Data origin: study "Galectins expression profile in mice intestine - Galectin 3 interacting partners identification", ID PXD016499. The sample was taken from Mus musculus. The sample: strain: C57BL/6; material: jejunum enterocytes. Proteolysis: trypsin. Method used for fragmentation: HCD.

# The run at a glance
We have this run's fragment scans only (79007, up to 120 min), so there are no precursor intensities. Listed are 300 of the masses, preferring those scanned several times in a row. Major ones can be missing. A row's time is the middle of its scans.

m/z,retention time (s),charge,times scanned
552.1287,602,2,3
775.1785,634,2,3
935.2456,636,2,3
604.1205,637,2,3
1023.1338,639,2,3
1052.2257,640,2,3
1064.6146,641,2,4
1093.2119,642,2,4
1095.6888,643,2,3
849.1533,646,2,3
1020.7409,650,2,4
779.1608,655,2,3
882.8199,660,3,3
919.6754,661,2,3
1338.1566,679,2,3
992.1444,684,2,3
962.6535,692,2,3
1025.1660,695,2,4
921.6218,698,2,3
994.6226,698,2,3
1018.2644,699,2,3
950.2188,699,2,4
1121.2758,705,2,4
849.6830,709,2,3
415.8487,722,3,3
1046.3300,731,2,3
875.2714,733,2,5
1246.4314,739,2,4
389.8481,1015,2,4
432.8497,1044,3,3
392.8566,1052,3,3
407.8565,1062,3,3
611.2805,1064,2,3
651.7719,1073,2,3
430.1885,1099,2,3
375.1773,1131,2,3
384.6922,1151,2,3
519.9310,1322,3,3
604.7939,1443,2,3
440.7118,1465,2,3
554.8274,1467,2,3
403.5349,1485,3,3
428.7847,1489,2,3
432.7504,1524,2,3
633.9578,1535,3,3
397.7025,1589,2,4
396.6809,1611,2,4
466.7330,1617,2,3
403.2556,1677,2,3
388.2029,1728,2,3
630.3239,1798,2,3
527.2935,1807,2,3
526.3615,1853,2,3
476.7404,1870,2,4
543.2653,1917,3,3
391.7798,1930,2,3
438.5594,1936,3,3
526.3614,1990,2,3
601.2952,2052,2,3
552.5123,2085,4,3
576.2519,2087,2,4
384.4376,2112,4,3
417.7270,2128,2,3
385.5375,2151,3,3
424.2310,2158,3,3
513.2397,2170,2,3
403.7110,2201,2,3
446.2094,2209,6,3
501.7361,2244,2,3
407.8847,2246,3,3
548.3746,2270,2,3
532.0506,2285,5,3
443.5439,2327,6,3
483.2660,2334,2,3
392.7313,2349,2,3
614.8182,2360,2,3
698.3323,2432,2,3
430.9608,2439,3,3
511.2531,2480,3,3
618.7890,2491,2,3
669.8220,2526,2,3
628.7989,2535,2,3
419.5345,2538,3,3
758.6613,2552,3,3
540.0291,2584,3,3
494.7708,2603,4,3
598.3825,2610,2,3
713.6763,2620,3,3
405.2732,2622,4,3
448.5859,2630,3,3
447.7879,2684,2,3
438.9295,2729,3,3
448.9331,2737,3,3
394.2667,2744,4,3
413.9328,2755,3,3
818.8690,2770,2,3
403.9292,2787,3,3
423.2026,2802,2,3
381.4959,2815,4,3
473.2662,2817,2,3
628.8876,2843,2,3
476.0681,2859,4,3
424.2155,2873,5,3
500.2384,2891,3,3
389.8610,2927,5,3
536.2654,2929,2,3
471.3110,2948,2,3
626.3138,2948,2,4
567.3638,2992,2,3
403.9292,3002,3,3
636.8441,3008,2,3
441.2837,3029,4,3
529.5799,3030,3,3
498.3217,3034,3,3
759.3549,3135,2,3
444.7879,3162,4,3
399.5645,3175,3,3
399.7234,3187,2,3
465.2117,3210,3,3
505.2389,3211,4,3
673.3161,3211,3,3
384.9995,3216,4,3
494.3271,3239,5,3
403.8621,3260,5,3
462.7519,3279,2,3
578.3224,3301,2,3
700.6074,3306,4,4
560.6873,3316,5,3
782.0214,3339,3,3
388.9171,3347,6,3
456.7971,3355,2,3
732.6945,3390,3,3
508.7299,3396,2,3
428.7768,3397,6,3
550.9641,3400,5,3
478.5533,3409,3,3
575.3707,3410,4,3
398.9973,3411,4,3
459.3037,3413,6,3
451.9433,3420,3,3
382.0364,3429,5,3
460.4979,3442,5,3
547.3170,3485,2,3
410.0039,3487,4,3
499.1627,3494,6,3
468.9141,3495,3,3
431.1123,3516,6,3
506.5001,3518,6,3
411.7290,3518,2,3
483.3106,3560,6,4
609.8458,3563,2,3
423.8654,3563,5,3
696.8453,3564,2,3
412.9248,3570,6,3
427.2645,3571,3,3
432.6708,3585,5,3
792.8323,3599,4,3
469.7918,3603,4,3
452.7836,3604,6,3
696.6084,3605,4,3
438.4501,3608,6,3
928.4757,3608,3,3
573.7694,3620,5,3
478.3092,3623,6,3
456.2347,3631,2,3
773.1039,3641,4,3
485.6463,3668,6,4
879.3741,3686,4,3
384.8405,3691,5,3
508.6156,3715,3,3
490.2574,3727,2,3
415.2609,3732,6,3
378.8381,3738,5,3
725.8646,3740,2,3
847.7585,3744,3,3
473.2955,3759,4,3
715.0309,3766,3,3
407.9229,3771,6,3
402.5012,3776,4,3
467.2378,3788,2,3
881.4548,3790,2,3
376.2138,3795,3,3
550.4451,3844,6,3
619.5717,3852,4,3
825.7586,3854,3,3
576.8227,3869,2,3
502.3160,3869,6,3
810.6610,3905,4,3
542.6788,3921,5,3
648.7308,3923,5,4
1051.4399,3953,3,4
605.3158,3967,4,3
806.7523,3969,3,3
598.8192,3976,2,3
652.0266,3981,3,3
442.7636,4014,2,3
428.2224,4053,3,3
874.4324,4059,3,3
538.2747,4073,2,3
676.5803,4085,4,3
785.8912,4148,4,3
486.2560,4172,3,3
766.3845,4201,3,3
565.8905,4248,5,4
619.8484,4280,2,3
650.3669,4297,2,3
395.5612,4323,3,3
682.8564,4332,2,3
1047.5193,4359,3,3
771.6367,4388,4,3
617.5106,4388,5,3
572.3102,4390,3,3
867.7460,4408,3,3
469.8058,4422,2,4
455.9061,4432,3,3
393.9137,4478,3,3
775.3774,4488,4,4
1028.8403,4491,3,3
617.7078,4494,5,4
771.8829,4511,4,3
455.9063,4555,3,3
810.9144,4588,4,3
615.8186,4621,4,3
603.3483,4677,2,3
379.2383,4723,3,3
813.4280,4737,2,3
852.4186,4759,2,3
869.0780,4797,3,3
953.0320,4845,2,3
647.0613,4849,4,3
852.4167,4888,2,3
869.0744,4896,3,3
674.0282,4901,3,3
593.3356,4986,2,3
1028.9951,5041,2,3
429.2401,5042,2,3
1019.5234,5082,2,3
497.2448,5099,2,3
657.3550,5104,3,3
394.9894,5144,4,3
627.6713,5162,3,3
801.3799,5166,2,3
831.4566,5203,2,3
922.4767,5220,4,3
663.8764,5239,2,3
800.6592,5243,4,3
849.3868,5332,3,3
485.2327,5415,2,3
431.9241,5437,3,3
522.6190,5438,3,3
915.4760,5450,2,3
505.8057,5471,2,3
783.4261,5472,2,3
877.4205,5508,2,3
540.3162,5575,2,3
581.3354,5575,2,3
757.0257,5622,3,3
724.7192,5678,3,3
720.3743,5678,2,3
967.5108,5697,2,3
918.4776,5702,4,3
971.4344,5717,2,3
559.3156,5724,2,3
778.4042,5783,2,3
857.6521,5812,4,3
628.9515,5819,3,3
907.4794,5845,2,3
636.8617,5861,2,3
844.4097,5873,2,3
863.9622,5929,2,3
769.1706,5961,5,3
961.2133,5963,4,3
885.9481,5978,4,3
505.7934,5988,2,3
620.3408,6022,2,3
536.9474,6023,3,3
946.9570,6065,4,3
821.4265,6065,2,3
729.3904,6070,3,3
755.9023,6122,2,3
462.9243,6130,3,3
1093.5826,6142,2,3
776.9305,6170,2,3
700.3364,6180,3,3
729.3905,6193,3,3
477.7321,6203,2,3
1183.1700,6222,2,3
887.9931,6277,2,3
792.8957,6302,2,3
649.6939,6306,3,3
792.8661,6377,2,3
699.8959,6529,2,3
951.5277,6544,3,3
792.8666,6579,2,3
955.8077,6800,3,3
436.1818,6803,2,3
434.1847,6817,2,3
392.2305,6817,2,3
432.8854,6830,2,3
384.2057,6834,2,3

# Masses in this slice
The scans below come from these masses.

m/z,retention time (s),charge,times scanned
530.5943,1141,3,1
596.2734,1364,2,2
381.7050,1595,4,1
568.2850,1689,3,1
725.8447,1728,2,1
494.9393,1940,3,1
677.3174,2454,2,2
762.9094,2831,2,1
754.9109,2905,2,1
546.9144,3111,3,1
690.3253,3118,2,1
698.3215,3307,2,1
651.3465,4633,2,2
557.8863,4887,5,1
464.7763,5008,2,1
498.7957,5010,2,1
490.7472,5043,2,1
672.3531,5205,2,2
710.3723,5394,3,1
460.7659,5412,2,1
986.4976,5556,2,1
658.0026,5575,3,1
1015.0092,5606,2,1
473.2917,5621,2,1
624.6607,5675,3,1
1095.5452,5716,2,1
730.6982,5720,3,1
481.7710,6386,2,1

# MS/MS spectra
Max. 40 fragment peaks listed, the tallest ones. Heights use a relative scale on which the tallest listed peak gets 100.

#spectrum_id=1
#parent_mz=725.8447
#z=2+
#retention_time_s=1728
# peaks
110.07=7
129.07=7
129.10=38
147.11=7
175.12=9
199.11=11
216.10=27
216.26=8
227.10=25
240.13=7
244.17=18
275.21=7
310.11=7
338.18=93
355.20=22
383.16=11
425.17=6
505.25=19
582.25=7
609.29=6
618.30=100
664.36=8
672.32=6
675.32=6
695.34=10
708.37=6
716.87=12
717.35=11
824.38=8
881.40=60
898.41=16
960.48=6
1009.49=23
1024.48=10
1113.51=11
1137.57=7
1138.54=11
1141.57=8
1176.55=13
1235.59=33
Assignment: TNPEKGEIEDYR [99%]
What each peak is: 175.12 y1, 199.11 internal PE-CO, 216.10 b2, 227.10 internal PE, 338.18 y2, 355.20 internal PEK, 425.17 b4-NH3, 505.25 y8²⁺, 582.25 y4, 609.29 b6-H2O, 618.30 y10²⁺, 675.32 y11²⁺, 695.34 y5, 824.38 y6, 881.40 y7, 1009.49 y8, 1113.51 b10, 1138.54 y9, 1235.59 y10

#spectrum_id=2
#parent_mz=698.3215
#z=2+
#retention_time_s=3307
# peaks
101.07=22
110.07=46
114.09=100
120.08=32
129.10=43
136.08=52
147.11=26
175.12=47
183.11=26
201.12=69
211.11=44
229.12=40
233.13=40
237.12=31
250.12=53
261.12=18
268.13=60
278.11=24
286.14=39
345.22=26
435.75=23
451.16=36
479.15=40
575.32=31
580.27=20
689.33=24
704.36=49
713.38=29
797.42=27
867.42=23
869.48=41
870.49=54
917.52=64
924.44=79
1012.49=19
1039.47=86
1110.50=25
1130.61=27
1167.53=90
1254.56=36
Assignment: (+42.01)-VSGADGYETEGIR [85%]
What each peak is: 114.09 a1, 136.08 immonium Y, 175.12 y1, 201.12 a2, 211.11 b2-H2O, 229.12 b2, 268.13 b3-H2O, 286.14 b3, 345.22 y3, 575.32 y5, 704.36 y6, 867.42 y7, 924.44 y8, 1039.47 y9, 1110.50 y10, 1167.53 y11, 1254.56 y12

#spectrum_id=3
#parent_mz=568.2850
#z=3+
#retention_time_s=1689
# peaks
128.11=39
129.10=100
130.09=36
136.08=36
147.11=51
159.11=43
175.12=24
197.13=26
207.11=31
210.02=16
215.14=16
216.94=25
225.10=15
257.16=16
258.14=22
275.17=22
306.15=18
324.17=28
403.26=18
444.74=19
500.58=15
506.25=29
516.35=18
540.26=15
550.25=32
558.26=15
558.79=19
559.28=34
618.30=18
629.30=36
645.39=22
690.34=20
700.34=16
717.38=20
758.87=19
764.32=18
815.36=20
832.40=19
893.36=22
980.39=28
Assignment: SVHSFAADNEELKQK [99%]
What each peak is: 129.10 y1-H2O, 130.09 y1-NH3, 147.11 y1, 159.11 a2, 225.10 internal HS, 257.16 y2-H2O, 258.14 y2-NH3, 275.17 y2, 306.15 b3-H2O, 324.17 b3, 403.26 y3, 444.74 y7²⁺, 516.35 y4, 540.26 b5-H2O, 558.26 b5, 629.30 b6, 645.39 y5, 690.34 y12²⁺, 700.34 b7, 758.87 y13²⁺, 815.36 b8

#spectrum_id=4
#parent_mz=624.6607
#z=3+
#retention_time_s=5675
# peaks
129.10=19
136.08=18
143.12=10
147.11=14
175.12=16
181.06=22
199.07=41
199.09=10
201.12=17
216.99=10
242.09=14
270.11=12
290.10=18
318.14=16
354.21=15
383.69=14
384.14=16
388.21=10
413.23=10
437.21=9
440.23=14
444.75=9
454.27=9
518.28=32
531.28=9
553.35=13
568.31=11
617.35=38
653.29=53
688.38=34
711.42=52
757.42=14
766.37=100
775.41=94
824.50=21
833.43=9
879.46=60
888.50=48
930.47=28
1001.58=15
Assignment: no peptide assigned

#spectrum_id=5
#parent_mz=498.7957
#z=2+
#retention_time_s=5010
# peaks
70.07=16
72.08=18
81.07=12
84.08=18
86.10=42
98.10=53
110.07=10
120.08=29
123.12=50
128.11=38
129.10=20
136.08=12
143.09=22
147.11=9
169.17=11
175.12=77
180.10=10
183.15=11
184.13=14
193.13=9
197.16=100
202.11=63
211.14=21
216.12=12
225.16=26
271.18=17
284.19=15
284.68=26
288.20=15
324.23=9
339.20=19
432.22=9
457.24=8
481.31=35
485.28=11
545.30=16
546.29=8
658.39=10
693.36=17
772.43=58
Assignment: (+26.02)-VVNLLQER [85%]
What each peak is: 72.08 immonium V, 86.10 immonium L/I, 98.10 a1, 175.12 y1, 197.16 a2, 225.16 b2, 339.20 b3, 432.22 y3, 545.30 y4, 658.39 y5, 772.43 y6

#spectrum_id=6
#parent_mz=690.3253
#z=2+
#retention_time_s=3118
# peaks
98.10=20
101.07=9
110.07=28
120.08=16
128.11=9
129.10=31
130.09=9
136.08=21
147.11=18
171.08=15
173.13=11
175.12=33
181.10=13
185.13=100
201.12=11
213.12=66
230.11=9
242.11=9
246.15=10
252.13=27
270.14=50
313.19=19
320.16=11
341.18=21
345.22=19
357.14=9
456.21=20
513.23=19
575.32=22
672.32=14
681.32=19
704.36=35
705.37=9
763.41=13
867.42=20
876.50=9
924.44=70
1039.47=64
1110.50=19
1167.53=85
Against scan 2, the neutral mass is about 15.99 Da lighter. Recurring here: that scan's y3, y5, y6, y7, y8, y9, y10 and y11. Moved by the same mass: that scan's b2 to 213.12, b3 to 270.14.
Assignment: (+26.02)-VSGADGYETEGIR [90%]
What each peak is: 98.10 a1, 136.08 immonium Y, 175.12 y1, 185.13 a2, 213.12 b2, 252.13 b3-H2O, 270.14 b3, 313.19 a4, 341.18 b4, 345.22 y3, 456.21 b5, 513.23 b6, 575.32 y5, 681.32 p-H2O²⁺, 704.36 y6, 867.42 y7, 924.44 y8, 1039.47 y9, 1110.50 y10, 1167.53 y11

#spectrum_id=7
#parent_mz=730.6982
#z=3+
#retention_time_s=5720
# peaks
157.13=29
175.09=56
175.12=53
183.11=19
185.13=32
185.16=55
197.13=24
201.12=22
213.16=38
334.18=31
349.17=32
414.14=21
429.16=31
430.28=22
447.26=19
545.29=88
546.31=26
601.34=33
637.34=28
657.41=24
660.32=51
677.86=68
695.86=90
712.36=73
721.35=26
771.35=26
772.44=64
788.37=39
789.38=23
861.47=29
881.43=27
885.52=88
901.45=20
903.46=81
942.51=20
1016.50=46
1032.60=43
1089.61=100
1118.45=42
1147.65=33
Assignment: LVLGYLSDPSEDLQDPVSDK [90%]
What each peak is: 175.09 y3²⁺, 185.16 a2, 213.16 b2, 334.18 internal LGY, 349.17 y3, 429.16 internal DPSE, 447.26 internal LGYL, 545.29 y5, 660.32 y6, 771.35 y7-NH3, 788.37 y7, 861.47 b8, 901.45 y8, 1016.50 y9

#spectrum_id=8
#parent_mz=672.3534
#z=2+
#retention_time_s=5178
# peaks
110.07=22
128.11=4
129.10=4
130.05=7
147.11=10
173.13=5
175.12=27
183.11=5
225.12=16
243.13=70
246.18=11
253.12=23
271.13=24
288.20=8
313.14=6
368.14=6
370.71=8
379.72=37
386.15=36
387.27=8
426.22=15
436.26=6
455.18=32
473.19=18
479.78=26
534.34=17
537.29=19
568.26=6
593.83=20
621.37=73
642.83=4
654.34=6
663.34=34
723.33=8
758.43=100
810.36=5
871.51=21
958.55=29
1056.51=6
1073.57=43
Assignment: (+42.01)-DLDSLHSFVLR [85%]
What each peak is: 110.07 immonium H, 130.05 a1, 175.12 y1, 243.13 a2, 253.12 b2-H2O, 271.13 b2, 288.20 y2, 368.14 b3-H2O, 370.71 y6-H2O²⁺, 379.72 y6²⁺, 386.15 b3, 387.27 y3, 436.26 y7²⁺, 455.18 b4-H2O, 473.19 b4, 479.78 y8²⁺, 534.34 y4, 537.29 y9²⁺, 568.26 b5-H2O, 593.83 y10²⁺, 621.37 y5, 663.34 p-H2O²⁺, 723.33 b6, 758.43 y6, 810.36 b7, 871.51 y7, 958.55 y8, 1073.57 y9

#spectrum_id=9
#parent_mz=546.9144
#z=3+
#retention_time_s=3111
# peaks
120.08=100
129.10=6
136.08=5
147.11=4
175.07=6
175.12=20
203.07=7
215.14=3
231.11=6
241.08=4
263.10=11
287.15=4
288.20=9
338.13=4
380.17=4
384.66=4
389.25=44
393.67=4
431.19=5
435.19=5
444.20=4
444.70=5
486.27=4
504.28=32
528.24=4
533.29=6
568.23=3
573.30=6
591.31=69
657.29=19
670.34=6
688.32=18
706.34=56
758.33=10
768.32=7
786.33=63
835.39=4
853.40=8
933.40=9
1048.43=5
Assignment: FAMEPEEVDSDTLR [40%]
What each peak is: 120.08 immonium F, 175.07 internal DS-CO, 175.12 y1, 203.07 internal DS, 215.14 internal TL, 287.15 y5-H2O²⁺, 288.20 y2, 389.25 y3, 504.28 y4, 573.30 y5-H2O, 591.31 y5, 688.32 y6-H2O, 706.34 y6, 933.40 b8, 1048.43 b9

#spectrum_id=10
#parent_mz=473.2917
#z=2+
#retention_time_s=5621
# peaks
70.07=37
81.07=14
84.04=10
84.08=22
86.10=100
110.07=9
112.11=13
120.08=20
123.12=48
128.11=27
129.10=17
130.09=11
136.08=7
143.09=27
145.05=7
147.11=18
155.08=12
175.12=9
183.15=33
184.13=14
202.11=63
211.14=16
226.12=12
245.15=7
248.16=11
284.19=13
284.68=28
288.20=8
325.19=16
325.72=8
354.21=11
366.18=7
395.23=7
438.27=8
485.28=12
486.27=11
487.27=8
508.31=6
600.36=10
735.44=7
Assignment: LNPLFITK [50%] or LPNLFITK [45%]
What each peak is (best match): 70.07 immonium P, 84.08 immonium K-NH3, 86.10 immonium L/I, 120.08 immonium F, 129.10 y1-H2O, 130.09 y1-NH3, 147.11 y1, 248.16 y2, 325.19 b3, 438.27 b4, 508.31 y4

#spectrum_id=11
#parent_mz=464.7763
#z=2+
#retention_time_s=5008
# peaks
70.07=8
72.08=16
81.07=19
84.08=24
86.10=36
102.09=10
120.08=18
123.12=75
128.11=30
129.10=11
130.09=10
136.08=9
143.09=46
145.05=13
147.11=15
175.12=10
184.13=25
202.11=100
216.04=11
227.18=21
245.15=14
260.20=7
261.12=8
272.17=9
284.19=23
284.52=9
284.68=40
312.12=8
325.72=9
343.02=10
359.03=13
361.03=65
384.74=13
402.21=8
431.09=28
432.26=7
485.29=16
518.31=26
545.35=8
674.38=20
Assignment: (+42.01)-LVEIIGSR [70%]
What each peak is: 72.08 immonium V, 86.10 immonium L/I, 128.11 a1, 175.12 y1, 227.18 a2, 432.26 y4, 545.35 y5, 674.38 y6

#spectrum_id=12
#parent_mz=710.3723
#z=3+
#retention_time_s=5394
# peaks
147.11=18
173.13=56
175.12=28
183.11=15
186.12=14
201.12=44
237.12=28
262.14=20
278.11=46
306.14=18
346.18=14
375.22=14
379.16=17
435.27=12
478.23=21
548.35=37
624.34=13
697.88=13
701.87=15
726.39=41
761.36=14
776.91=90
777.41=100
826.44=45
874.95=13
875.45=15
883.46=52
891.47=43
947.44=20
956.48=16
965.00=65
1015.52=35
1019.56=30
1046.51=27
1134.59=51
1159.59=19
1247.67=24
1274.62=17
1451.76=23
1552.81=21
Assignment: VTYNVTGFIDKNNDLLFR [99%]
What each peak is: 173.13 a2, 175.12 y1, 183.11 b2-H2O, 201.12 b2, 278.11 internal YN, 306.14 internal TGF, 346.18 b3-H2O, 379.16 internal TYN, 435.27 y3, 478.23 b4, 548.35 y4, 624.34 y10²⁺, 697.88 y11²⁺, 726.39 y12²⁺, 776.91 y13²⁺, 777.41 y13²⁺ isotope, 826.44 y14²⁺, 874.95 y15-NH3²⁺, 875.45 y15-NH3²⁺ isotope, 883.46 y15²⁺, 891.47 y7, 956.48 y16-NH3²⁺, 965.00 y16²⁺, 1015.52 y17²⁺, 1019.56 y8, 1134.59 y9, 1247.67 y10, 1451.76 y12, 1552.81 y13

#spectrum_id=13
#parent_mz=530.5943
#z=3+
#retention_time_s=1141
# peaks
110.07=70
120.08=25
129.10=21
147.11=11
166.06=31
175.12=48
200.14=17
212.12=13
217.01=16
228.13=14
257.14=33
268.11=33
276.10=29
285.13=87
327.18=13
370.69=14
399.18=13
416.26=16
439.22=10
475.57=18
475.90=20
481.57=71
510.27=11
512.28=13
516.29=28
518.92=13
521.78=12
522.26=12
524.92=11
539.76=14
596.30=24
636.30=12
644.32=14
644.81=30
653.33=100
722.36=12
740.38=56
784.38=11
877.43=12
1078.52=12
Assignment: FHNLNSHSHNNLR [99%]
What each peak is: 110.07 immonium H, 120.08 immonium F, 175.12 y1, 200.14 internal NL-CO, 228.13 internal NL, 257.14 a2, 285.13 b2, 327.18 y5²⁺, 370.69 y6²⁺, 399.18 b3, 439.22 y7²⁺, 481.57 y12³⁺, 516.29 y4, 524.92 p-NH3³⁺, 539.76 y9²⁺, 596.30 y10²⁺, 644.32 y11-H2O²⁺, 644.81 y11-NH3²⁺, 653.33 y11²⁺, 722.36 y6-H2O, 740.38 y6, 877.43 y7, 1078.52 y9

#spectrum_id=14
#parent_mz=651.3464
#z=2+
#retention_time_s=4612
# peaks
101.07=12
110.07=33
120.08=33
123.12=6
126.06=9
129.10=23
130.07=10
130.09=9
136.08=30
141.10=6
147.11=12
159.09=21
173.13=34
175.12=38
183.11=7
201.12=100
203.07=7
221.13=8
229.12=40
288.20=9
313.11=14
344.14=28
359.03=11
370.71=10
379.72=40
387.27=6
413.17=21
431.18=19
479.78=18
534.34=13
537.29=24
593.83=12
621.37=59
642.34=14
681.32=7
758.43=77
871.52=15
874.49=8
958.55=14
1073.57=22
Compared with scan 8, the neutral mass is about 42.01 Da lighter. Shared peaks include scan 8's y6, y6²⁺, y7, y8, y8²⁺, y9, y9²⁺ and y10²⁺. Moved by the same mass: scan 8's b2 to 229.12, b3 to 344.14, b4 to 431.18, b6 to 681.32.
Assignment: DLDSLHSFVLR [99%]
What each peak is: 110.07 immonium H, 120.08 immonium F, 175.12 y1, 201.12 a2, 203.07 internal DS, 229.12 b2, 288.20 y2, 344.14 b3, 370.71 y6-H2O²⁺, 379.72 y6²⁺, 387.27 y3, 413.17 b4-H2O, 431.18 b4, 479.78 y8²⁺, 534.34 y4, 537.29 y9²⁺, 593.83 y10²⁺, 621.37 y5, 642.34 p-H2O²⁺, 681.32 b6, 758.43 y6, 871.52 y7, 958.55 y8, 1073.57 y9

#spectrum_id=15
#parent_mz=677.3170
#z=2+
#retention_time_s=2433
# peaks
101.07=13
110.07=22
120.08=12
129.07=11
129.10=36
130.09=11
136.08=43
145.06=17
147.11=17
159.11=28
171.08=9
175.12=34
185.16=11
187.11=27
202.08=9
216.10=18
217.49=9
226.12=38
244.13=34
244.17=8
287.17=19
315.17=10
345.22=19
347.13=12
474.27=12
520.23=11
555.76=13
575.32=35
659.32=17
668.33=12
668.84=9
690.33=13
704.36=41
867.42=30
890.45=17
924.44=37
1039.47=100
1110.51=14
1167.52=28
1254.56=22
Against scan 6, this peptide measures about 26.02 Da lighter. The peaks in common include that scan's y3, y5, y6, y7, y8, y9, y10 and y11. Moved by the same mass: that scan's b2 to 187.11, b3 to 244.13, b4 to 315.17.
Assignment: VSGADGYETEGIR [99%]
What each peak is: 101.07 internal GA-CO, 129.07 internal GA, 136.08 immonium Y, 145.06 internal SG, 159.11 a2, 175.12 y1, 187.11 b2, 216.10 internal SGA, 226.12 b3-H2O, 244.13 b3, 287.17 a4, 315.17 b4, 345.22 y3, 474.27 y4, 520.23 y9²⁺, 555.76 y10²⁺, 575.32 y5, 704.36 y6, 867.42 y7, 924.44 y8, 1039.47 y9, 1110.51 y10, 1167.52 y11, 1254.56 y12

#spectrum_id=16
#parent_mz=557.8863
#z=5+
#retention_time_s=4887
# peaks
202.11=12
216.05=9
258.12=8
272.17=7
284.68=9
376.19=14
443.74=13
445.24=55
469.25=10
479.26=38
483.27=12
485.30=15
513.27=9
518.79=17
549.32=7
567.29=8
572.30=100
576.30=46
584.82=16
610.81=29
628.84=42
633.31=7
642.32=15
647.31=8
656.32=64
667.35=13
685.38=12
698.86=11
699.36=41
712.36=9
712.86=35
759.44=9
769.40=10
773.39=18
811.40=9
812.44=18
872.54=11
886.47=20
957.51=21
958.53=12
Assignment: (+57.02)-KPTTTMIPDVDC(+57.02)LLWAIGRDPNSK [35%]
What each peak is: 258.12 internal WA, 443.74 y8²⁺, 445.24 y4, 479.26 y9²⁺, 572.30 y10²⁺, 628.84 y11²⁺, 685.38 y12²⁺, 699.36 b6-H2O, 773.39 y7, 812.44 b7-H2O, 886.47 y8, 957.51 y9

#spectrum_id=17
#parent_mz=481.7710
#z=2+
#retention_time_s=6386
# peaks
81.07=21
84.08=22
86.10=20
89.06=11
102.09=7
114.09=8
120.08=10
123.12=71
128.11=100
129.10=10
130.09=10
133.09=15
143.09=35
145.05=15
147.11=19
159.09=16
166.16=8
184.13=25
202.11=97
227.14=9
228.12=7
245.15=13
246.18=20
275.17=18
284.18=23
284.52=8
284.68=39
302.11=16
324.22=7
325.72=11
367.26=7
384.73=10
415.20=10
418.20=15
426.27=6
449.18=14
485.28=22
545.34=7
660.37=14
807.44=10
Assignment: (+42.01)-LFDWIVK [75%]
What each peak is: 84.08 immonium K-NH3, 86.10 immonium L/I, 120.08 immonium F, 128.11 a1, 129.10 y1-H2O, 130.09 y1-NH3, 147.11 y1, 159.09 immonium W, 246.18 y2, 275.17 a2, 415.20 internal DWI, 418.20 b3, 449.18 internal FDW, 545.34 y4, 660.37 y5, 807.44 y6

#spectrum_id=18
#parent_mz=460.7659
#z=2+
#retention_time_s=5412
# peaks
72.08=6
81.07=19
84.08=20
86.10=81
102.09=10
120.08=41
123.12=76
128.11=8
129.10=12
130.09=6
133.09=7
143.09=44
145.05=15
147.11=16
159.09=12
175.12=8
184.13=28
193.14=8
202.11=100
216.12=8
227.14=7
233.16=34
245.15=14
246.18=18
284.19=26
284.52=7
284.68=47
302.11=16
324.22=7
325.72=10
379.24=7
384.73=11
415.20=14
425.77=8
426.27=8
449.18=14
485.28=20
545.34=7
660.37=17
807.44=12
Assignment: LFDWIVK [99%]
What each peak is: 72.08 immonium V, 84.08 immonium K-NH3, 86.10 immonium L/I, 120.08 immonium F, 129.10 y1-H2O, 130.09 y1-NH3, 147.11 y1, 159.09 immonium W, 233.16 a2, 246.18 y2, 415.20 internal DWI, 449.18 internal FDW, 545.34 y4, 660.37 y5, 807.44 y6

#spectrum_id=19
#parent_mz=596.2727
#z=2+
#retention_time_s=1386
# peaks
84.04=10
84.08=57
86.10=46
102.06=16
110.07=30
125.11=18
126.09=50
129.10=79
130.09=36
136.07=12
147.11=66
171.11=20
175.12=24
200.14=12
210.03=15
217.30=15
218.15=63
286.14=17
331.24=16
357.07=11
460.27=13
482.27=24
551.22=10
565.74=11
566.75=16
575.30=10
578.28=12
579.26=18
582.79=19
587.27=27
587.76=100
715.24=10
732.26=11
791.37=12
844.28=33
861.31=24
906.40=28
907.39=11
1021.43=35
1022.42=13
Assignment: (+42.01)-KDDTDDEIAK [90%]
What each peak is: 84.04 immonium E-H2O, 84.08 immonium K-NH3, 86.10 immonium L/I, 102.06 immonium E, 129.10 y1-H2O, 130.09 y1-NH3, 147.11 y1, 171.11 b1, 200.14 y2-H2O, 218.15 y2, 286.14 b2, 331.24 y3, 460.27 y4, 587.27 p-H2O²⁺, 587.76 p-NH3²⁺, 715.24 b6-NH3, 732.26 b6, 844.28 b7-NH3, 861.31 b7, 906.40 y8, 1021.43 y9

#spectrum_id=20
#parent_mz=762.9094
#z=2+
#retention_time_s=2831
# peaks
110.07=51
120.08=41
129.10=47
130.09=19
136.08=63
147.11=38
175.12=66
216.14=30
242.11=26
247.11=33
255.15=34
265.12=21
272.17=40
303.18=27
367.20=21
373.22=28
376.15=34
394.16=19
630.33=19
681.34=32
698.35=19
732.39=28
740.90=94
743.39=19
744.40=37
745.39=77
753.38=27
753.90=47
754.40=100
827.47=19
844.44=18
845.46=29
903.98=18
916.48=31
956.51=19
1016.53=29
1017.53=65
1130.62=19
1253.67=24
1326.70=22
Assignment: (+42.01)-RLQEENQVITPR [90%]
What each peak is: 175.12 y1, 255.15 y2-NH3, 272.17 y2, 373.22 y3, 698.35 b5, 753.90 p-H2O²⁺, 754.40 p-NH3²⁺, 827.47 y7, 956.51 y8, 1326.70 y11

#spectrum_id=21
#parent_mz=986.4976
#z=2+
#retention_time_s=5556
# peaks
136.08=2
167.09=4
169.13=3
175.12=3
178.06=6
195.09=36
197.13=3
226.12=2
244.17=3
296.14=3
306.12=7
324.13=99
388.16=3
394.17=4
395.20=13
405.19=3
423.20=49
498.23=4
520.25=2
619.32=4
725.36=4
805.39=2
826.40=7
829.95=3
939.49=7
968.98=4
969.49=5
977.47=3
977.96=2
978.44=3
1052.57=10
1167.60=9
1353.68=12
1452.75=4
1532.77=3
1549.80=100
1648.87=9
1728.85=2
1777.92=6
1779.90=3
Assignment: GHEVPVWDILTSNYVSR [99%]
What each peak is: 136.08 immonium Y, 167.09 a2, 169.13 internal VP-CO, 175.12 y1, 195.09 b2, 197.13 internal VP, 296.14 a3, 306.12 b3-H2O, 324.13 b3, 395.20 a4, 405.19 b4-H2O, 423.20 b4, 498.23 internal PVWD, 520.25 b5, 619.32 b6, 725.36 y6, 805.39 b7, 826.40 y7, 939.49 y8, 1052.57 y9, 1167.60 y10, 1353.68 y11, 1452.75 y12, 1532.77 y13-NH3, 1549.80 y13, 1648.87 y14, 1777.92 y15

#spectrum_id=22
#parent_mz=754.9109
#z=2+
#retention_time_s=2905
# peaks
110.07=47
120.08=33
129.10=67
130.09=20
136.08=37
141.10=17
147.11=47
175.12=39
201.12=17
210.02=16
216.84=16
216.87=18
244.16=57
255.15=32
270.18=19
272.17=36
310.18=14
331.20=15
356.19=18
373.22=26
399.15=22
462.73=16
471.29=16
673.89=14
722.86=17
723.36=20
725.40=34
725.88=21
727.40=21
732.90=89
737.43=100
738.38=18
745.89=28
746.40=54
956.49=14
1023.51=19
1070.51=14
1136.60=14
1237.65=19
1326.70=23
Compared with scan 20, this peptide measures about 16.00 Da lighter. The peaks in common include that scan's y1, y2, y3 and y11.
Assignment: (+26.02)-RLQEENQVITPR [80%]
What each peak is: 175.12 y1, 255.15 y2-NH3, 272.17 y2, 356.19 y3-NH3, 373.22 y3, 462.73 b7²⁺, 746.40 p-NH3²⁺, 1023.51 b8, 1136.60 b9, 1237.65 b10, 1326.70 y11

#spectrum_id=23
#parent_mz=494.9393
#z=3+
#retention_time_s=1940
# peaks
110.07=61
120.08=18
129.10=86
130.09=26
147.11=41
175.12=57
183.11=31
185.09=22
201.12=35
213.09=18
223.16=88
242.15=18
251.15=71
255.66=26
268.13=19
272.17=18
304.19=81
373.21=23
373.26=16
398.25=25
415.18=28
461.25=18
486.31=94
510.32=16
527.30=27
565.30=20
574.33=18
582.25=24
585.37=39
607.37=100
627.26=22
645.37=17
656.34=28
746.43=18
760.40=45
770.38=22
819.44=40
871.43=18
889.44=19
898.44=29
Relative to scan 20, this peptide measures about 42.01 Da lighter. Shared peaks include scan 20's y1 and y2. Shifted by that mass: that scan's b5 to 656.34.
Assignment: RLQEENQVITPR [99%]
What each peak is: 175.12 y1, 272.17 y2, 398.25 b3, 486.31 y4, 527.30 b4, 585.37 y5, 656.34 b5, 770.38 b6, 898.44 b7

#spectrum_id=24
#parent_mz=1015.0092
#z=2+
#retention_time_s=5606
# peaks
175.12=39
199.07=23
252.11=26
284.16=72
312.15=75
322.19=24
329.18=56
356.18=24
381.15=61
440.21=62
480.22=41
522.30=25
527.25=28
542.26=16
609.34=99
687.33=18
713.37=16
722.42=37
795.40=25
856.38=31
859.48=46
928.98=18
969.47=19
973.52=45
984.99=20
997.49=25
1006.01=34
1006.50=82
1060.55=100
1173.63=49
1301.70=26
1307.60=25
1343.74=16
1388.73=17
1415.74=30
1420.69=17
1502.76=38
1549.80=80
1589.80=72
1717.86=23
Assignment: GH(+57.02)EVPVWDILTSNYVSR [20%] or (+57.02)-GHEVPVWDILTSNYVSR [20%]
What each peak is (best match): 175.12 y1, 252.11 b2, 381.15 b3, 480.22 b4, 1006.01 p-H2O²⁺, 1006.50 p-NH3²⁺, 1549.80 y13

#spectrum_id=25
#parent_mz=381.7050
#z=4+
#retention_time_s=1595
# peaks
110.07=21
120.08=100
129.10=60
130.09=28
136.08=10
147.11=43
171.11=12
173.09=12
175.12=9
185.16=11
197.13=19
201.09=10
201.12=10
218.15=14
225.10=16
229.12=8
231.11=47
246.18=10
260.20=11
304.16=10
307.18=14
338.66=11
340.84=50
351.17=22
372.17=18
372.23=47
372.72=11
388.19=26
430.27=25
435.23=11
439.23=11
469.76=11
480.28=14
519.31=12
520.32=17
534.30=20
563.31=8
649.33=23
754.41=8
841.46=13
Assignment: FSHITPSTQQHLK [99%]
What each peak is: 110.07 immonium H, 120.08 immonium F, 129.10 y1-H2O, 130.09 y1-NH3, 147.11 y1, 260.20 y2, 372.17 b3, 439.23 internal SHIT, 469.76 y8²⁺, 754.41 y6, 841.46 y7

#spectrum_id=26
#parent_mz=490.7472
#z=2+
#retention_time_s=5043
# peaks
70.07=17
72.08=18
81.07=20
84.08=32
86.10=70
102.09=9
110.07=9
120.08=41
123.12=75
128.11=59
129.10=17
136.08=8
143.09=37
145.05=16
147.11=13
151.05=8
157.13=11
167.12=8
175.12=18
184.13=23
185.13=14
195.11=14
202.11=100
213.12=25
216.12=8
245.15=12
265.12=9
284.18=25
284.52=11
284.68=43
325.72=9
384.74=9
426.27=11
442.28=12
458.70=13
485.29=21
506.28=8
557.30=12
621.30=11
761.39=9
Assignment: (+42.01)-IGFDAIM(+15.99)R [60%]
What each peak is: 86.10 immonium L/I, 120.08 immonium F, 128.11 a1, 175.12 y1, 185.13 a2, 195.11 b2-H2O, 213.12 b2, 442.28 y4-CH4SO, 506.28 y4, 557.30 y5-CH4SO, 621.30 y5, 761.39 y7-CH4SO

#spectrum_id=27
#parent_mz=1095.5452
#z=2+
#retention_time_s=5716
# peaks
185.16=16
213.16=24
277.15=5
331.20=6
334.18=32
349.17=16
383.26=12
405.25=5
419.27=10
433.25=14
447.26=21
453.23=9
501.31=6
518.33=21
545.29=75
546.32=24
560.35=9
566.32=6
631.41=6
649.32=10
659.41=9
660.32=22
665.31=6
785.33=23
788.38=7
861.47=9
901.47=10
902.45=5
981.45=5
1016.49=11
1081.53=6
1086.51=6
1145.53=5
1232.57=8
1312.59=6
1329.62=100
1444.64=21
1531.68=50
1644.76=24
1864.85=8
Same neutral mass as scan 7, in a different charge state and at about the same time. The peaks in common include that scan's b2, b8, y3, y5, y6, y7, y8 and y9.
Assignment: LVLGYLSDPSEDLQDPVSDK [99%]
What each peak is: 185.16 a2, 213.16 b2, 277.15 internal YL, 334.18 internal LGY, 349.17 y3, 383.26 b4, 433.25 internal VLGY, 447.26 internal LGYL, 518.33 a5, 545.29 y5, 546.32 b5, 631.41 a6, 659.41 b6, 660.32 y6, 665.31 y12²⁺, 788.38 y7, 861.47 b8, 901.47 y8, 1016.49 y9, 1145.53 y10, 1232.57 y11, 1312.59 y12-NH3, 1329.62 y12, 1444.64 y13, 1531.68 y14, 1644.76 y15, 1864.85 y17

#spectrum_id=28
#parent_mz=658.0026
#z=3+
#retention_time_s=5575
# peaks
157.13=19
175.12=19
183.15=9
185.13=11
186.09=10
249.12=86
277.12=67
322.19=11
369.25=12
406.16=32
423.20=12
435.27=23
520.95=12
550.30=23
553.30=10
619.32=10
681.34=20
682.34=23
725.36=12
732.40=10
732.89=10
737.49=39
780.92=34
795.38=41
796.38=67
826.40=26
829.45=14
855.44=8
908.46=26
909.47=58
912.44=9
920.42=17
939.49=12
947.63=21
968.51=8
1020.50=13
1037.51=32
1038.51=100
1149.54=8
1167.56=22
Same neutral mass as scan 21, in a different charge state and at about the same time. Recurring here: scan 21's b4, b6, y1, y6, y7 and y8.
Assignment: GHEVPVWDILTSNYVSR [90%]
What each peak is: 175.12 y1, 423.20 b4, 619.32 b6, 725.36 y6, 826.40 y7, 920.42 b8, 939.49 y8
Probable co-eluting peptide: FEELNMDLFR (2+), giving 277.12 b2, 322.19 y2, 406.16 b3, 435.27 y3, 550.30 y4, 681.34 y5, 795.38 y6, 908.46 y7, 1037.51 y8

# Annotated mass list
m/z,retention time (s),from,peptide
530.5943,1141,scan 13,FHNLNSHSHNNLR
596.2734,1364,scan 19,(+42.01)-KDDTDDEIAK
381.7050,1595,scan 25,FSHITPSTQQHLK
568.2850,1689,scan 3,SVHSFAADNEELKQK
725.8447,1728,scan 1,TNPEKGEIEDYR
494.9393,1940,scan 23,RLQEENQVITPR
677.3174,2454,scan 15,VSGADGYETEGIR
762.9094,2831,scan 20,(+42.01)-RLQEENQVITPR
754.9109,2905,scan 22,(+26.02)-RLQEENQVITPR (uncertain)
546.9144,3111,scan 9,FAMEPEEVDSDTLR (only a guess)
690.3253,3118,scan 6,(+26.02)-VSGADGYETEGIR
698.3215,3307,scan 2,(+42.01)-VSGADGYETEGIR
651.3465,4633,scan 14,DLDSLHSFVLR
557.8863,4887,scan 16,(+57.02)-KPTTTMIPDVDC(+57.02)LLWAIGRDPNSK (only a guess)
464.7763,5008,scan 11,(+42.01)-LVEIIGSR (uncertain)
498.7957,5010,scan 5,(+26.02)-VVNLLQER
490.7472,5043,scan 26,(+42.01)-IGFDAIM(+15.99)R (uncertain)
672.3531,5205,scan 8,(+42.01)-DLDSLHSFVLR
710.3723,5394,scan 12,VTYNVTGFIDKNNDLLFR
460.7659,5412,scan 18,LFDWIVK
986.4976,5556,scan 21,GHEVPVWDILTSNYVSR
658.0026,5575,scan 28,GHEVPVWDILTSNYVSR
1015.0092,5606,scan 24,GH(+57.02)EVPVWDILTSNYVSR (only a guess)
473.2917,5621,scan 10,LNPLFITK (uncertain)
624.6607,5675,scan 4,unknown
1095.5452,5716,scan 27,LVLGYLSDPSEDLQDPVSDK
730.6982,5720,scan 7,LVLGYLSDPSEDLQDPVSDK
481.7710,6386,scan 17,(+42.01)-LFDWIVK (uncertain)